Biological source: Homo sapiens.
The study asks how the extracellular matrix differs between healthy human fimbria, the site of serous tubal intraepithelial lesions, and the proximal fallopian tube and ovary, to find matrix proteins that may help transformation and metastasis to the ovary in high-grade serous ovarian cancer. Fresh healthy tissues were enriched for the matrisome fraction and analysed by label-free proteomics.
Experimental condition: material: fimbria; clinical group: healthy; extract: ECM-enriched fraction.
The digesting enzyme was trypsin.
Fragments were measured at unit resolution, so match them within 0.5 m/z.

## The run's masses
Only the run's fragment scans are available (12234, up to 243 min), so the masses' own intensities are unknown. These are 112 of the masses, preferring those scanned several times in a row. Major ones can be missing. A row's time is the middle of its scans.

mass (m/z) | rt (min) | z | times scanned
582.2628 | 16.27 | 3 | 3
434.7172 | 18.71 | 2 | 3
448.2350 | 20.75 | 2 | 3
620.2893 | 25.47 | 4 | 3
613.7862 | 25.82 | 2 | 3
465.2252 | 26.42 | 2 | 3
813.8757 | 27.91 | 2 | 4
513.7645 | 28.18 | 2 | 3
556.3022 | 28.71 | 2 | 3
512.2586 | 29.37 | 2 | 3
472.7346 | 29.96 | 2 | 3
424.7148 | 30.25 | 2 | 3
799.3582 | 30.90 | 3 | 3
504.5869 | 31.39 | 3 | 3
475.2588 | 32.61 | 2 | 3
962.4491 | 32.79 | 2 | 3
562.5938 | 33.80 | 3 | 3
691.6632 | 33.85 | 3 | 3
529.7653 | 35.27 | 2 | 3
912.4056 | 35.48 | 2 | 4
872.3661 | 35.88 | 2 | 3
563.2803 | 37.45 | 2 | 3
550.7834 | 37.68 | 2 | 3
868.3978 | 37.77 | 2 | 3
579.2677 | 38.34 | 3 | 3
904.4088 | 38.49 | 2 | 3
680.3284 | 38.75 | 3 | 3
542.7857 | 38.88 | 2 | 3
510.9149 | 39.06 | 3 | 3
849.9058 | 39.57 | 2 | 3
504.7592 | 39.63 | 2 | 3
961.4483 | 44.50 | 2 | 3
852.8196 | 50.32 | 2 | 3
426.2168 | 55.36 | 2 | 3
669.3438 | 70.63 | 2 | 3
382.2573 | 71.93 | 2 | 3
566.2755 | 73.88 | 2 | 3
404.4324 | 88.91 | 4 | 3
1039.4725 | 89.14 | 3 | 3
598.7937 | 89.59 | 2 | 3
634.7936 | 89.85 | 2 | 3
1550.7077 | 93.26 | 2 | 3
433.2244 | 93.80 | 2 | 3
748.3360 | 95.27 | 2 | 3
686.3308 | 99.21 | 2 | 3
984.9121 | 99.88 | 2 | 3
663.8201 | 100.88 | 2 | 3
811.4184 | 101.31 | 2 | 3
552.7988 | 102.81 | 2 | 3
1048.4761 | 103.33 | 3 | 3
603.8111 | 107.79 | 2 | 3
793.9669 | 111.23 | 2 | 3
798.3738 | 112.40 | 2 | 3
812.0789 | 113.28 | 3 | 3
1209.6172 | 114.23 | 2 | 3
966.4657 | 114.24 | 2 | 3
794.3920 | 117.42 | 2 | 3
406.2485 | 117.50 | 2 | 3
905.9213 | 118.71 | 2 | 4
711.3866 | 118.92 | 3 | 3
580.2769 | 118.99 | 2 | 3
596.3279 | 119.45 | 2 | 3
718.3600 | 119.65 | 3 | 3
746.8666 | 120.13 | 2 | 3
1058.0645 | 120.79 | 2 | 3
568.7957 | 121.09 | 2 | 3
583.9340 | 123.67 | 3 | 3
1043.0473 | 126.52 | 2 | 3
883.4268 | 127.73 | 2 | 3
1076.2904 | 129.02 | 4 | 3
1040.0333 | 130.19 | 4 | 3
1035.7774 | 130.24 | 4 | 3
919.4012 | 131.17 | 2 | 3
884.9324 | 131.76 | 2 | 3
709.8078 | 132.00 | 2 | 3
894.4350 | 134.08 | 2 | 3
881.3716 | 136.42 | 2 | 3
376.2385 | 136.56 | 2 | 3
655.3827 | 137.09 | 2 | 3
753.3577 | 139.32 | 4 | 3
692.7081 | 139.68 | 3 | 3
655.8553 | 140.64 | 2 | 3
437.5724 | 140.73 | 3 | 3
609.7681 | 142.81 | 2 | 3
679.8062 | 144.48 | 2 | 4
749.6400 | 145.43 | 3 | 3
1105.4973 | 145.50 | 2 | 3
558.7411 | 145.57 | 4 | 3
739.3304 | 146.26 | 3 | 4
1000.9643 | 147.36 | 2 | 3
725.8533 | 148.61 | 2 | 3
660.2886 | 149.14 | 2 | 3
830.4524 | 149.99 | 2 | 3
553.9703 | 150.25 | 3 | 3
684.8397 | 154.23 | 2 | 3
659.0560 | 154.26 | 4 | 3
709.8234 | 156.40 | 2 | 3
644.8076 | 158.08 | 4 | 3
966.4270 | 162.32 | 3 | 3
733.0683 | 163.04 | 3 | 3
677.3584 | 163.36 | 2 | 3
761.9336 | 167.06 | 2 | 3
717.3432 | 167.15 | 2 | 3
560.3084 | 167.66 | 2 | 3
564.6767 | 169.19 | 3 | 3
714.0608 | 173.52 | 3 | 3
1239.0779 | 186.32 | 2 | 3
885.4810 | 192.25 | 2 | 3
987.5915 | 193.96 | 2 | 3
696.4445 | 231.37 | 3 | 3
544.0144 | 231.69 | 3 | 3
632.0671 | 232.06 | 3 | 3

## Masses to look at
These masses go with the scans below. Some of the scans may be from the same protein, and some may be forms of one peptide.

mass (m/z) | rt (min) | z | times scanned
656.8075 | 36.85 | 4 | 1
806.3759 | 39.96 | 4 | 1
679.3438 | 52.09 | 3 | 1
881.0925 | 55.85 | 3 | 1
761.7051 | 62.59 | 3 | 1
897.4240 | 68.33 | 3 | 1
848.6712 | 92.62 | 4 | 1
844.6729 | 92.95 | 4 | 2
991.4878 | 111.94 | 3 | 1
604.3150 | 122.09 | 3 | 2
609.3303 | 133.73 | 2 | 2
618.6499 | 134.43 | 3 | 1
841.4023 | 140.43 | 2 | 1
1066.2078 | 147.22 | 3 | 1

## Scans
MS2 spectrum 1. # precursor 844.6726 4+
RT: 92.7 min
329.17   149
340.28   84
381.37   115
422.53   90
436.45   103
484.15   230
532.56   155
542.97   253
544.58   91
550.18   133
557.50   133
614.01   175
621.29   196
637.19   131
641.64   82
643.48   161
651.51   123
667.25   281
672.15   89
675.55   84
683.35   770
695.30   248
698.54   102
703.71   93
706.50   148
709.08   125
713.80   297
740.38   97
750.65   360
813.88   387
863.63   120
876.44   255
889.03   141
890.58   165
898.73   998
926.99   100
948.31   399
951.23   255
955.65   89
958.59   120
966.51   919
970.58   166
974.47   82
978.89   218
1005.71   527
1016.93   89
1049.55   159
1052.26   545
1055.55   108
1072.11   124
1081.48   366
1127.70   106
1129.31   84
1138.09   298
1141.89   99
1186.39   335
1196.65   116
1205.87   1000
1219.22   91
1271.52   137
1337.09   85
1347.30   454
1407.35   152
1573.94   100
Proposed peptides: unidentified

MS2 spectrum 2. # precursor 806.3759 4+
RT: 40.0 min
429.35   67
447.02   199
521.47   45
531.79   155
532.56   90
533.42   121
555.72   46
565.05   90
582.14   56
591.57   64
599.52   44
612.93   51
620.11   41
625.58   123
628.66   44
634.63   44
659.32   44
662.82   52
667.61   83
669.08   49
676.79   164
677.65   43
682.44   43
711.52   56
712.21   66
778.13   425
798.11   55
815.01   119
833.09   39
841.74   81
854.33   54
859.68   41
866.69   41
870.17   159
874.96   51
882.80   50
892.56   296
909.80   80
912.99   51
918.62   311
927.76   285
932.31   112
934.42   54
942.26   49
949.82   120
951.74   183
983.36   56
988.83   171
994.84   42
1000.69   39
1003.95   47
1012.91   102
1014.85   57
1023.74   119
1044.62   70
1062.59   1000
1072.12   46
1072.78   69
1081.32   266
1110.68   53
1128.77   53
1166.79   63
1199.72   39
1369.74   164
Proposed peptides:
* DGSP[+15.9949]GGKGDRGENGSP[+15.9949]GAPGAP[+15.9949]GHP[+15.9949]GPP[+15.9949]GPVGPAGK (moderate)
Protein: Collagen alpha-1(III) chain (COL3A1, P02461), if the peptide is right
Assigned peaks: 429.35 [y5] | 447.02 [y10²⁺] | 531.79 [y12²⁺] | 625.58 [y7] | 682.44 [y8] | 778.13 [b26³⁺] | 798.11 [y18²⁺] | 815.01 [b18²⁺] | 870.17 [y29³⁺] | 892.56 [y10] | 918.62 [y21²⁺] | 927.76 [b21²⁺] | 988.83 [y33³⁺] | 1012.91 [b23²⁺] | 1044.62 [y12-H2O] | 1062.59 [y12] | 1081.32 [b24²⁺] | 1199.72 [y13] | 1369.74 [y15]

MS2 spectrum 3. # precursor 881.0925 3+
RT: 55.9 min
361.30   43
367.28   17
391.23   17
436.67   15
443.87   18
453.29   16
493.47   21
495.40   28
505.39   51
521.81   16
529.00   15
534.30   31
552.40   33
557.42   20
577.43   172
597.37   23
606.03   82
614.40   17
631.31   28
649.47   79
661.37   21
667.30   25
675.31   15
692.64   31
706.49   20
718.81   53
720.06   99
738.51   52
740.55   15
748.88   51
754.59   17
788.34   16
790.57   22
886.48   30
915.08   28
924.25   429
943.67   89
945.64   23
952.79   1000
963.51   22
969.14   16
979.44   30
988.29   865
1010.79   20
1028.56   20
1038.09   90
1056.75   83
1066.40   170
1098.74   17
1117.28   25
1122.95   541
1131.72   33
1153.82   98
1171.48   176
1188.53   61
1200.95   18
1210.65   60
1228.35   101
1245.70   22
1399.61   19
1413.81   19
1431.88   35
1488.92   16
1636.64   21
Proposed peptides: no confident match

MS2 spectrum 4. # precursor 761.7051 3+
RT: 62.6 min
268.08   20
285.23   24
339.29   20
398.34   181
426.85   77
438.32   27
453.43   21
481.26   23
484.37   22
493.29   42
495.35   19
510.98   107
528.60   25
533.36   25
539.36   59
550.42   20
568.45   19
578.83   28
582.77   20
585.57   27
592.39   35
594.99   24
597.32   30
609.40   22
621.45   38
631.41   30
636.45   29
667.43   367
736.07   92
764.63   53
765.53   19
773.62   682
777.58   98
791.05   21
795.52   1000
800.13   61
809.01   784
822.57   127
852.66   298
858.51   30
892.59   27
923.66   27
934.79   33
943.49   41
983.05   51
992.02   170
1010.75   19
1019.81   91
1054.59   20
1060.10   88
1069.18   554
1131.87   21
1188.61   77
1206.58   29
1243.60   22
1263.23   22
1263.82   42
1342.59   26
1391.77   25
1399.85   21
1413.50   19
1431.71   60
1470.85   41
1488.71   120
Proposed peptides:
* GEGGPP[+15.9949]GVAGPP[+15.9949]GGSGPAGPP[+15.9949]GPQGVK (low)
* GEGGP[+15.9949]PGVAGPP[+15.9949]GGSGPAGPP[+15.9949]GPQGVK (very low)
The fragments leave the site open.
Protein: Collagen alpha-1(III) chain (COL3A1, P02461), if the peptide is right
Assigned peaks (first sequence): 426.85 [y9²⁺] | 493.29 [b6-H2O] | 510.98 [y11²⁺] | 528.60 [y5] | 539.36 [y12²⁺] | 550.42 [b7-H2O] | 585.57 [y6] | 594.99 [b15-H2O²⁺] | 667.43 [b8] | 736.07 [b19-H2O²⁺ or y17-H2O²⁺] | 773.62 [y18²⁺] | 777.58 [y8-H2O or b10-H2O] | 795.52 [y8 or b10] | 809.01 [y19²⁺] | 852.66 [y9] | 858.51 [y20²⁺] | 892.59 [b11] | 923.66 [y10] | 943.49 [y22²⁺] | 992.02 [y23²⁺] | 1019.81 [b25²⁺] | 1060.10 [b26-H2O²⁺] | 1069.18 [b26²⁺] | 1188.61 [b15-H2O] | 1206.58 [b15] | 1263.82 [b16] | 1391.77 [y16] | 1431.71 [b18] | 1488.71 [b19 or y17]

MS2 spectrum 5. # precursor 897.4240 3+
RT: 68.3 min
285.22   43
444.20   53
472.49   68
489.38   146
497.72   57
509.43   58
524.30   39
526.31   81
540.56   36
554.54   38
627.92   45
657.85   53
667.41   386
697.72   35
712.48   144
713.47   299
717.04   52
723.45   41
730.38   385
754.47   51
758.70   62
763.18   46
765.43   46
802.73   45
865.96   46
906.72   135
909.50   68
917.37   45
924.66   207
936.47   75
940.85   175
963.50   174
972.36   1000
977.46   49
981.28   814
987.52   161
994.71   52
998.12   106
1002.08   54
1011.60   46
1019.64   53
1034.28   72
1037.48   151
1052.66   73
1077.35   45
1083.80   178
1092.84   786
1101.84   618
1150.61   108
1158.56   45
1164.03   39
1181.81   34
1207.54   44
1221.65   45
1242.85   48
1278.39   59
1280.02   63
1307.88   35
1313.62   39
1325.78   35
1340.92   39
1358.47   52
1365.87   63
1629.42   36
Proposed peptides:
* GFP[+15.9949]GNP[+15.9949]GAP[+15.9949]GSP[+15.9949]GPAGQQGAIGSP[+15.9949]GPAGPR (very low)
Protein: Collagen alpha-1(III) chain (COL3A1, P02461), if the peptide is right
Assigned peaks: 489.38 [b5] | 554.54 [y6] | 667.41 [y7] | 712.48 [b8-H2O] | 713.47 [b8-NH3] | 730.38 [b8] | 754.47 [y8] | 906.72 [y10-H2O] | 924.66 [y10 or y21²⁺] | 940.85 [b21²⁺] | 972.36 [y22-H2O²⁺] | 981.28 [y22²⁺] | 987.52 [b11] | 1052.66 [y12] | 1092.84 [y25-H2O²⁺] | 1101.84 [y25²⁺] | 1158.56 [y26²⁺] | 1181.81 [b27²⁺] | 1325.78 [b15] | 1365.87 [y15]

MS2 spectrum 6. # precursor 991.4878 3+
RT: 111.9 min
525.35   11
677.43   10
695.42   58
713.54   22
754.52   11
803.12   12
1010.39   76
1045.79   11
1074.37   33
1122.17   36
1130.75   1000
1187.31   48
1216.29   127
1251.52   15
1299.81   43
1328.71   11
Proposed peptides:
* GEMGPAGIP[+15.9949]GAP[+15.9949]GLMGARGPP[+15.9949]GPAGANGAP[+15.9949]GLR (very low)
Protein: Collagen alpha-1(III) chain (COL3A1, P02461), if the peptide is right
Assigned peaks: 695.42 [b8-H2O] | 1010.39 [y22²⁺] | 1074.37 [y24²⁺] | 1130.75 [y25²⁺] | 1187.31 [y26²⁺] | 1299.81 [y29²⁺]

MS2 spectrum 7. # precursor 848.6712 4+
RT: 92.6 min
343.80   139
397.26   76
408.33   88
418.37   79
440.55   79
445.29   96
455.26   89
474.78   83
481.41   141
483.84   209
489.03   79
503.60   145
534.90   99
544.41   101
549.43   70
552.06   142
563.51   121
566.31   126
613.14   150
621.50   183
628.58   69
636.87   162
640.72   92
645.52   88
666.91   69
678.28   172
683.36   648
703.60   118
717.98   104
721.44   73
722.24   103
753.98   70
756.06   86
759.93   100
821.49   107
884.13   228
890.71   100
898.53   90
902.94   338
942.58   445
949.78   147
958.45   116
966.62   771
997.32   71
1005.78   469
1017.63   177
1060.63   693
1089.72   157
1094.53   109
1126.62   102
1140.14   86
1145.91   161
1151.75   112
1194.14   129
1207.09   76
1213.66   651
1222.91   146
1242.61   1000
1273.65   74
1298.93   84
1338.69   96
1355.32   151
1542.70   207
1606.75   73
Proposed peptides:
* DGPRGPTGPIGPP[+15.9949]GP[+15.9949]AGQP[+15.9949]GDKGEGGAP[+15.9949]GLP[+15.9949]GIAGPR (very low)
Protein: Collagen alpha-1(III) chain (COL3A1, P02461), if the peptide is right
Assigned peaks: 408.33 [b4-H2O] | 418.37 [b9²⁺] | 455.26 [a5] | 474.78 [b10²⁺] | 483.84 [y10²⁺] | 503.60 [b11²⁺] | 552.06 [b12²⁺] | 636.87 [b14²⁺] | 683.36 [y7] | 721.44 [b8-NH3] | 821.49 [b18²⁺] | 966.62 [y10] | 1005.78 [b11] | 1060.63 [y23²⁺] | 1094.53 [y12] | 1145.91 [y25²⁺] | 1151.75 [y13] | 1194.14 [y26²⁺] | 1213.66 [b27²⁺] | 1222.91 [y27²⁺] | 1298.93 [b29²⁺] | 1355.32 [b30²⁺]

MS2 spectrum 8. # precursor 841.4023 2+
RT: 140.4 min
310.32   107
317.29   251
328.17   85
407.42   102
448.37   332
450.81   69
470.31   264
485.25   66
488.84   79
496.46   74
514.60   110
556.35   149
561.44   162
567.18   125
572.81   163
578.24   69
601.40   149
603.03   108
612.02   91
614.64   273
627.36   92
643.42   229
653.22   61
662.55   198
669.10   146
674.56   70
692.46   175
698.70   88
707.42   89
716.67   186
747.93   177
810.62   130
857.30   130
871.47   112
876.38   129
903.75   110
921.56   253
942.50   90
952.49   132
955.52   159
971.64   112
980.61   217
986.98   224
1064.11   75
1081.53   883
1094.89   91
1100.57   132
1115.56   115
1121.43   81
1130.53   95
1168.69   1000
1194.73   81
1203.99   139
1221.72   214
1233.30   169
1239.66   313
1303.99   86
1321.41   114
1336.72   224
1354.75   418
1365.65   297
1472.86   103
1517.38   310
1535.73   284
Proposed peptides:
* TLLN[+0.9840]ASC[+57.0215]DNMLMGIK (very high)
Protein: Olfactomedin-like protein 1 (OLFML1, Q6UWY5)
Assigned peaks: 310.32 [b3-H2O] | 317.29 [y3] | 328.17 [b3] | 448.37 [y4] | 496.46 [b5-H2O] | 561.44 [y5] | 601.40 [b6] | 674.56 [y6-H2O] | 692.46 [y6] | 876.38 [b8] | 921.56 [y8] | 1081.53 [y9] | 1121.43 [b10] | 1168.69 [y10] | 1239.66 [y11] | 1354.75 [y12] | 1365.65 [b12] | 1535.73 [b14]

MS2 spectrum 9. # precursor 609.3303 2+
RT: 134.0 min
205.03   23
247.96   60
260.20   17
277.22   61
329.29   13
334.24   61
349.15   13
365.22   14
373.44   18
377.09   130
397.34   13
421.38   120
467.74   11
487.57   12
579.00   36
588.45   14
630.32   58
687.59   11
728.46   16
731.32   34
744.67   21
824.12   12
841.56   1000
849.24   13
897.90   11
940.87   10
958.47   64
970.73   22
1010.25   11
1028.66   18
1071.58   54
Proposed peptides:
* [+43.0058]-GFEPGVTNILK (high)
Protein: Periostin (POSTN, Q15063)
Assigned peaks: 247.96 [b2] | 260.20 [y2] | 377.09 [b3] | 421.38 [y8²⁺] | 630.32 [b6] | 731.32 [b7] | 744.67 [y7] | 841.56 [y8] | 958.47 [b9] | 970.73 [y9] | 1071.58 [b10]

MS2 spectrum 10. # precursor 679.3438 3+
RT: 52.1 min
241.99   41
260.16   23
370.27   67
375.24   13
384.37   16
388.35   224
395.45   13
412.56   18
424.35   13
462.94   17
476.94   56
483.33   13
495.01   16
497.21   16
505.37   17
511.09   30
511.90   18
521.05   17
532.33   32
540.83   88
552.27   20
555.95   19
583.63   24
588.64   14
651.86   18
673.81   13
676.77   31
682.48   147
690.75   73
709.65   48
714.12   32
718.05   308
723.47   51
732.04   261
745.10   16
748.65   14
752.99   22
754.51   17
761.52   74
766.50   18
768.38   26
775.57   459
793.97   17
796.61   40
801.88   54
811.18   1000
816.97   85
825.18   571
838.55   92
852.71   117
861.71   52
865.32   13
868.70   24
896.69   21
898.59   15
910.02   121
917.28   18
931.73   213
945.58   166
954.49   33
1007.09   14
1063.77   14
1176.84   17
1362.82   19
Proposed peptides:
* GEP[+15.9949]GPRGERGEAGIP[+15.9949]GVP[+15.9949]GAK (moderate)
Protein: Collagen alpha-1(III) chain (COL3A1, P02461), if the peptide is right
Assigned peaks: 370.27 [y4-H2O] | 388.35 [y4] | 476.94 [b9²⁺] | 714.12 [y15²⁺] | 768.38 [a8] | 775.57 [b16²⁺] | 825.18 [b17²⁺] | 910.02 [b19²⁺] | 945.58 [b20²⁺]

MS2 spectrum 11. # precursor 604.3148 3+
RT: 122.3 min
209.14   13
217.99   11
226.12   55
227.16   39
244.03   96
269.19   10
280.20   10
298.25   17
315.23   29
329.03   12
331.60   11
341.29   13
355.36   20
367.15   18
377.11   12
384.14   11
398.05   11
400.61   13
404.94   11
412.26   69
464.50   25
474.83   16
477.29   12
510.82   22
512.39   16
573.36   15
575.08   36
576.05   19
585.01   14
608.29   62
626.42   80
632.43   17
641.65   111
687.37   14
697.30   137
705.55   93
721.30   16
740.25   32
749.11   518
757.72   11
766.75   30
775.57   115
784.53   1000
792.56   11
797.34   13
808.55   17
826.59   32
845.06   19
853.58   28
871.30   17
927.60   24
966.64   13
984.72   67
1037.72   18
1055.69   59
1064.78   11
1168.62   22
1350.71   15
Proposed peptides:
* DQASQLLAGTEATLGHAK (very high)
Protein: Laminin subunit alpha-5 (LAMA5, O15230)
Assigned peaks: 226.12 [b2-H2O] | 244.03 [b2] | 315.23 [b3] | 355.36 [y3] | 412.26 [y4] | 464.50 [y9²⁺] | 641.65 [y13²⁺] | 697.30 [y7] | 705.55 [y14²⁺] | 749.11 [y15²⁺] | 775.57 [y16-H2O²⁺] | 784.53 [y16²⁺] | 826.59 [y8] | 927.60 [y9] | 984.72 [y10] | 1055.69 [y11]

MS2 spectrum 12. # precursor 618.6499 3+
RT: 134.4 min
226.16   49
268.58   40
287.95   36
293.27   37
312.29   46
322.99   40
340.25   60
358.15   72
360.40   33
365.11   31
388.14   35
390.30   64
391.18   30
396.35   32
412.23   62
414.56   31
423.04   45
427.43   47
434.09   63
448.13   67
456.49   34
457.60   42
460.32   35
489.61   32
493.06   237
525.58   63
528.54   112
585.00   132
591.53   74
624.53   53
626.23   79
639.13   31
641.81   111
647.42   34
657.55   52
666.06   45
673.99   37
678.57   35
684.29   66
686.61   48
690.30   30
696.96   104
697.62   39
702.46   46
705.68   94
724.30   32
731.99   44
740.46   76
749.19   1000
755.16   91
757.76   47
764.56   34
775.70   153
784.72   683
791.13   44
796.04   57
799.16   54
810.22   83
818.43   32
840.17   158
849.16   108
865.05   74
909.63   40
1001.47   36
Compared with scan 11, this peptide measures about 43.01 Da heavier. Shared peaks include that scan's y4, y13²⁺, y14²⁺, y15²⁺ and y16²⁺. Moved by the same mass: that scan's b3 to 358.15.
Proposed peptides:
* [+43.0058]-DQASQLLAGTEATLGHAK (high)
Protein: Laminin subunit alpha-5 (LAMA5, O15230)
Assigned peaks: 358.15 [b3] | 412.23 [y4] | 493.06 [y10²⁺] | 528.54 [y11²⁺] | 585.00 [y12²⁺] | 626.23 [y6] | 641.81 [y13²⁺] | 705.68 [y14²⁺] | 749.19 [y15²⁺] | 775.70 [y16-H2O²⁺] | 784.72 [y16²⁺]

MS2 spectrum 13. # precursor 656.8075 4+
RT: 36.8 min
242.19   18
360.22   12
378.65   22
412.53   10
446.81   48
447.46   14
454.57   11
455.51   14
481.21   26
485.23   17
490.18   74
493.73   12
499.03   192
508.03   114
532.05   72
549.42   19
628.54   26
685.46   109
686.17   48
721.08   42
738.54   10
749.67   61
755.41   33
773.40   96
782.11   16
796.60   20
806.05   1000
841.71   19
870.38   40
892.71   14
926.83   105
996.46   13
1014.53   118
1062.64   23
Proposed peptides:
* GDRGENGSP[+15.9949]GAP[+15.9949]GAP[+15.9949]GHP[+15.9949]GPP[+15.9949]GPVGPAGK (very low)
Protein: Collagen alpha-1(III) chain (COL3A1, P02461), if the peptide is right
Assigned peaks: 446.81 [y10²⁺] | 481.21 [y16³⁺] | 499.03 [b11-H2O²⁺] | 508.03 [b11²⁺] | 628.54 [b14²⁺] | 686.17 [b7] | 721.08 [y16²⁺] | 749.67 [y17²⁺] | 755.41 [b8-H2O] | 773.40 [b8] | 806.05 [y18²⁺] | 870.38 [y20²⁺] | 926.83 [y21²⁺] | 1014.53 [b11] | 1062.64 [y12]

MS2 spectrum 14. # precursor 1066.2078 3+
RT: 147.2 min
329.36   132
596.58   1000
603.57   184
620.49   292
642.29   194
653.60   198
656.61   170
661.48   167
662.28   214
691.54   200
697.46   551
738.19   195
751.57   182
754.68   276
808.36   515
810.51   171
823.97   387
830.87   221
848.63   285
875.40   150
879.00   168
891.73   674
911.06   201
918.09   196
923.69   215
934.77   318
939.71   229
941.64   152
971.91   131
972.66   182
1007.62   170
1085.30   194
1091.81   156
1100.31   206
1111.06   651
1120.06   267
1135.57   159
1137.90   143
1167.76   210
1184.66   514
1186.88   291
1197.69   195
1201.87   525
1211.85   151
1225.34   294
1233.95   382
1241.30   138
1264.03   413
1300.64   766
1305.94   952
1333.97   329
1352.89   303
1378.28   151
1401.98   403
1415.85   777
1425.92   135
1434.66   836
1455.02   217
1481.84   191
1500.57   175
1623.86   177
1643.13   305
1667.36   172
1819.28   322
Proposed peptides:
* VFDLQQNLGSVN[+0.9840]VSTGC[+57.0215]APALQAQTPGLGPR (moderate)
* VFDLQQN[+0.9840]LGSVNVSTGC[+57.0215]APALQAQTPGLGPR (very low)
The fragments leave the site open.
Protein: Laminin subunit alpha-5 (LAMA5, O15230), if the peptide is right
Assigned peaks (first sequence): 329.36 [y3] | 596.58 [y6] | 603.57 [b5] | 653.60 [y13²⁺] | 697.46 [y7] | 891.73 [y18²⁺] | 911.06 [b17²⁺] | 1007.62 [y10-NH3] | 1091.81 [y22²⁺] | 1120.06 [y23²⁺] | 1137.90 [y11] | 1167.76 [y24-H2O²⁺] | 1186.88 [b23²⁺] | 1201.87 [b11] | 1233.95 [y25²⁺] | 1305.94 [y13] | 1352.89 [y27-H2O²⁺] | 1378.28 [b27²⁺] | 1415.85 [b13] | 1425.92 [b28-H2O²⁺] | 1434.66 [b28²⁺]

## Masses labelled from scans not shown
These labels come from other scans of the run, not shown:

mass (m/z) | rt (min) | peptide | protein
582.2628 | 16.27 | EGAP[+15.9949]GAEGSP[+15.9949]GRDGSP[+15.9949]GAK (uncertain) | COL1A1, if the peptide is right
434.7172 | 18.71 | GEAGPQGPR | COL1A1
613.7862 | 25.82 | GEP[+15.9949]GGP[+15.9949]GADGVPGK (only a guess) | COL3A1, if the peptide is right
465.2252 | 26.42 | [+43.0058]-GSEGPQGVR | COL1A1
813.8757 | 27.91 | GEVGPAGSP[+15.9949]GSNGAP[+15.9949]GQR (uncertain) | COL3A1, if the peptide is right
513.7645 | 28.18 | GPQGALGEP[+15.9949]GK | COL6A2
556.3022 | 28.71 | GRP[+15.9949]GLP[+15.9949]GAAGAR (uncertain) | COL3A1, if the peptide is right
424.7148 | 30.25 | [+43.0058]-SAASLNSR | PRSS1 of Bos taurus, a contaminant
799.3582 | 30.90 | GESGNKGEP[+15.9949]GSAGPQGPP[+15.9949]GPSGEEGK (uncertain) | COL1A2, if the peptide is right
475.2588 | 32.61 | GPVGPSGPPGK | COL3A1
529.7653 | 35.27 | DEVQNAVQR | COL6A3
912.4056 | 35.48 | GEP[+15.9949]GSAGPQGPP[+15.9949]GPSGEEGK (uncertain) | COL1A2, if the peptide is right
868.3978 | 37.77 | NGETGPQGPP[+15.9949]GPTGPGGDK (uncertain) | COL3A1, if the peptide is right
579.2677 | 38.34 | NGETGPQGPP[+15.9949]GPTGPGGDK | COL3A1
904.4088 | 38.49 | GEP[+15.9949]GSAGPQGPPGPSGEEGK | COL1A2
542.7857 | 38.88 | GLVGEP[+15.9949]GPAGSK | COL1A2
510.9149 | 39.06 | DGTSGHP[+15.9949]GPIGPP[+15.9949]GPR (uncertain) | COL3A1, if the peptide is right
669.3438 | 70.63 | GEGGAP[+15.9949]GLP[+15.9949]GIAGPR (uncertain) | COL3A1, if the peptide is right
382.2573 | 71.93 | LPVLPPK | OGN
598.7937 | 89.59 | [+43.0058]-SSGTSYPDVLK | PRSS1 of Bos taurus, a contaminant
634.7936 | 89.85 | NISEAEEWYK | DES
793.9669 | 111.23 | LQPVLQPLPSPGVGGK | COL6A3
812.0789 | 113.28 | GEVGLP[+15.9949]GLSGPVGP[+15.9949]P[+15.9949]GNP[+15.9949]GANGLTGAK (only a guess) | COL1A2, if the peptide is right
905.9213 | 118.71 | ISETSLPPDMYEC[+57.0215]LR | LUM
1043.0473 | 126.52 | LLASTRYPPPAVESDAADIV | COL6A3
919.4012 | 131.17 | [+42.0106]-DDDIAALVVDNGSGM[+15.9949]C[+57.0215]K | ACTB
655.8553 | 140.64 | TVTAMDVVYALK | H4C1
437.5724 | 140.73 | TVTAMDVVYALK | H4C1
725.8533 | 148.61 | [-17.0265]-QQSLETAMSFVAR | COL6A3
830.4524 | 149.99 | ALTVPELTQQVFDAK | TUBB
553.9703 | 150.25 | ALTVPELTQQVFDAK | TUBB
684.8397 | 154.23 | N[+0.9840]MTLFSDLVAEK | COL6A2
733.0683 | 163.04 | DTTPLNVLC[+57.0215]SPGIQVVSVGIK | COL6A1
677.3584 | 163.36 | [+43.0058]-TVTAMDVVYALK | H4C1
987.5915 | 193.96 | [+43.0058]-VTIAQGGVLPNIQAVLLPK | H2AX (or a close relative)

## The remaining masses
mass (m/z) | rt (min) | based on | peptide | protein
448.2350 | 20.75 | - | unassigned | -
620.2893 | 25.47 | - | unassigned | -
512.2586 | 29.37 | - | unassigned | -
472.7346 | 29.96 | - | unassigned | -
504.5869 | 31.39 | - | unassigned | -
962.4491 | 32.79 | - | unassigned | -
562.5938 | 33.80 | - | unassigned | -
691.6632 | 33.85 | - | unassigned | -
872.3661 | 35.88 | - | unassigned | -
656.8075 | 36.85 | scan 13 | GDRGENGSP[+15.9949]GAP[+15.9949]GAP[+15.9949]GHP[+15.9949]GPP[+15.9949]GPVGPAGK (only a guess) | COL3A1, if the peptide is right
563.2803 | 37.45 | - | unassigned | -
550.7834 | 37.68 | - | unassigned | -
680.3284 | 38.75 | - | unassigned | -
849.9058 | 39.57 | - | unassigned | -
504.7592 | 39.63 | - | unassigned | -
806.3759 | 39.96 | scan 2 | DGSP[+15.9949]GGKGDRGENGSP[+15.9949]GAPGAP[+15.9949]GHP[+15.9949]GPP[+15.9949]GPVGPAGK (uncertain) | COL3A1, if the peptide is right
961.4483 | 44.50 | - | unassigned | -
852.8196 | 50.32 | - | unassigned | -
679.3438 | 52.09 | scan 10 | GEP[+15.9949]GPRGERGEAGIP[+15.9949]GVP[+15.9949]GAK (uncertain) | COL3A1, if the peptide is right
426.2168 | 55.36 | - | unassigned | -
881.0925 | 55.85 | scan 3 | unassigned | -
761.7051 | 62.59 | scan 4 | GEGGPP[+15.9949]GVAGPP[+15.9949]GGSGPAGPP[+15.9949]GPQGVK (uncertain) | COL3A1, if the peptide is right
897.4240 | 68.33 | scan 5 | GFP[+15.9949]GNP[+15.9949]GAP[+15.9949]GSP[+15.9949]GPAGQQGAIGSP[+15.9949]GPAGPR (only a guess) | COL3A1, if the peptide is right
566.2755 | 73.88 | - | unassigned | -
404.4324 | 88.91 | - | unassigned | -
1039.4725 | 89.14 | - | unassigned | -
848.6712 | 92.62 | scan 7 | DGPRGPTGPIGPP[+15.9949]GP[+15.9949]AGQP[+15.9949]GDKGEGGAP[+15.9949]GLP[+15.9949]GIAGPR (only a guess) | COL3A1, if the peptide is right
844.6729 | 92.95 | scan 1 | unassigned | -
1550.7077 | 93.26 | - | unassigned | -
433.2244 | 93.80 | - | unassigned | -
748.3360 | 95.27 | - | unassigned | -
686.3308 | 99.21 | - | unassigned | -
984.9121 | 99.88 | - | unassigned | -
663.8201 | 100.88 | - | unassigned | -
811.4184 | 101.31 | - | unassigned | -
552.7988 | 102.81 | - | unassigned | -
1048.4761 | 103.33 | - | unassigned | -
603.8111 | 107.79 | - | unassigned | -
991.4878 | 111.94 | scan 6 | GEMGPAGIP[+15.9949]GAP[+15.9949]GLMGARGPP[+15.9949]GPAGANGAP[+15.9949]GLR (only a guess) | COL3A1, if the peptide is right
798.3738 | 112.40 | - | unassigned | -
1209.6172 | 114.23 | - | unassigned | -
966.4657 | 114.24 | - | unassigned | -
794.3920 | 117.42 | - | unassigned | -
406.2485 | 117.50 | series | probably an ethoxylated polymer, in a series 44.026 Da apart in neutral mass | -
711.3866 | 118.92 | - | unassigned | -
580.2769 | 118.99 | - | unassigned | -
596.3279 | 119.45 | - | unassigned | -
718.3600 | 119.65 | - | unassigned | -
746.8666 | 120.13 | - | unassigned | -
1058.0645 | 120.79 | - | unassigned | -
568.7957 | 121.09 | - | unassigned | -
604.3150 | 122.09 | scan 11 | DQASQLLAGTEATLGHAK | LAMA5
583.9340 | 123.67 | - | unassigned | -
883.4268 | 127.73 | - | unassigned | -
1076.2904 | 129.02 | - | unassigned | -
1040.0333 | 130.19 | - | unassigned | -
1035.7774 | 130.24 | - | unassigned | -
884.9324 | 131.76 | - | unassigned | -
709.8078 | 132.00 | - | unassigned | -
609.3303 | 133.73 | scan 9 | [+43.0058]-GFEPGVTNILK | POSTN
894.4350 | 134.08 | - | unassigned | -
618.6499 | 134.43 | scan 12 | [+43.0058]-DQASQLLAGTEATLGHAK | LAMA5
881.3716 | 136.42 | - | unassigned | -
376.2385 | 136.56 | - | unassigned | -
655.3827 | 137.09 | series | probably an ethoxylated polymer, in a series 44.026 Da apart in neutral mass | -
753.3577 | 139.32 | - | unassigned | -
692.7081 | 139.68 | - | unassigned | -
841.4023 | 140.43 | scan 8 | TLLN[+0.9840]ASC[+57.0215]DNMLMGIK | OLFML1
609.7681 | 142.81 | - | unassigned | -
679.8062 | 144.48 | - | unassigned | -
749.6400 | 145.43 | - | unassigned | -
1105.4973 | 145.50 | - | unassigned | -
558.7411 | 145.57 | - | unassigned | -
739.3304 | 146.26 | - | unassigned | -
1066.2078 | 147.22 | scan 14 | VFDLQQNLGSVN[+0.9840]VSTGC[+57.0215]APALQAQTPGLGPR (uncertain) | LAMA5, if the peptide is right
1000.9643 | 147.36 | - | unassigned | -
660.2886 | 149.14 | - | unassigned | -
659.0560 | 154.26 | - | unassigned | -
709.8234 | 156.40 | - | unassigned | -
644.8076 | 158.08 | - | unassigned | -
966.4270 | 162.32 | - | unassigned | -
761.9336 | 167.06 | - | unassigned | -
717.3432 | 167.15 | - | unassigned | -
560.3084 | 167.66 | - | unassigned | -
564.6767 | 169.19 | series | probably an ethoxylated polymer, in a series 44.026 Da apart in neutral mass | -
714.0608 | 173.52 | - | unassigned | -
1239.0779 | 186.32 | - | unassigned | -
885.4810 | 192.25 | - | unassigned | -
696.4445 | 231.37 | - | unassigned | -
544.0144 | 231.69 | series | probably an ethoxylated polymer, in a series 44.026 Da apart in neutral mass | -
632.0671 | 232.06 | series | probably an ethoxylated polymer, in a series 44.026 Da apart in neutral mass | -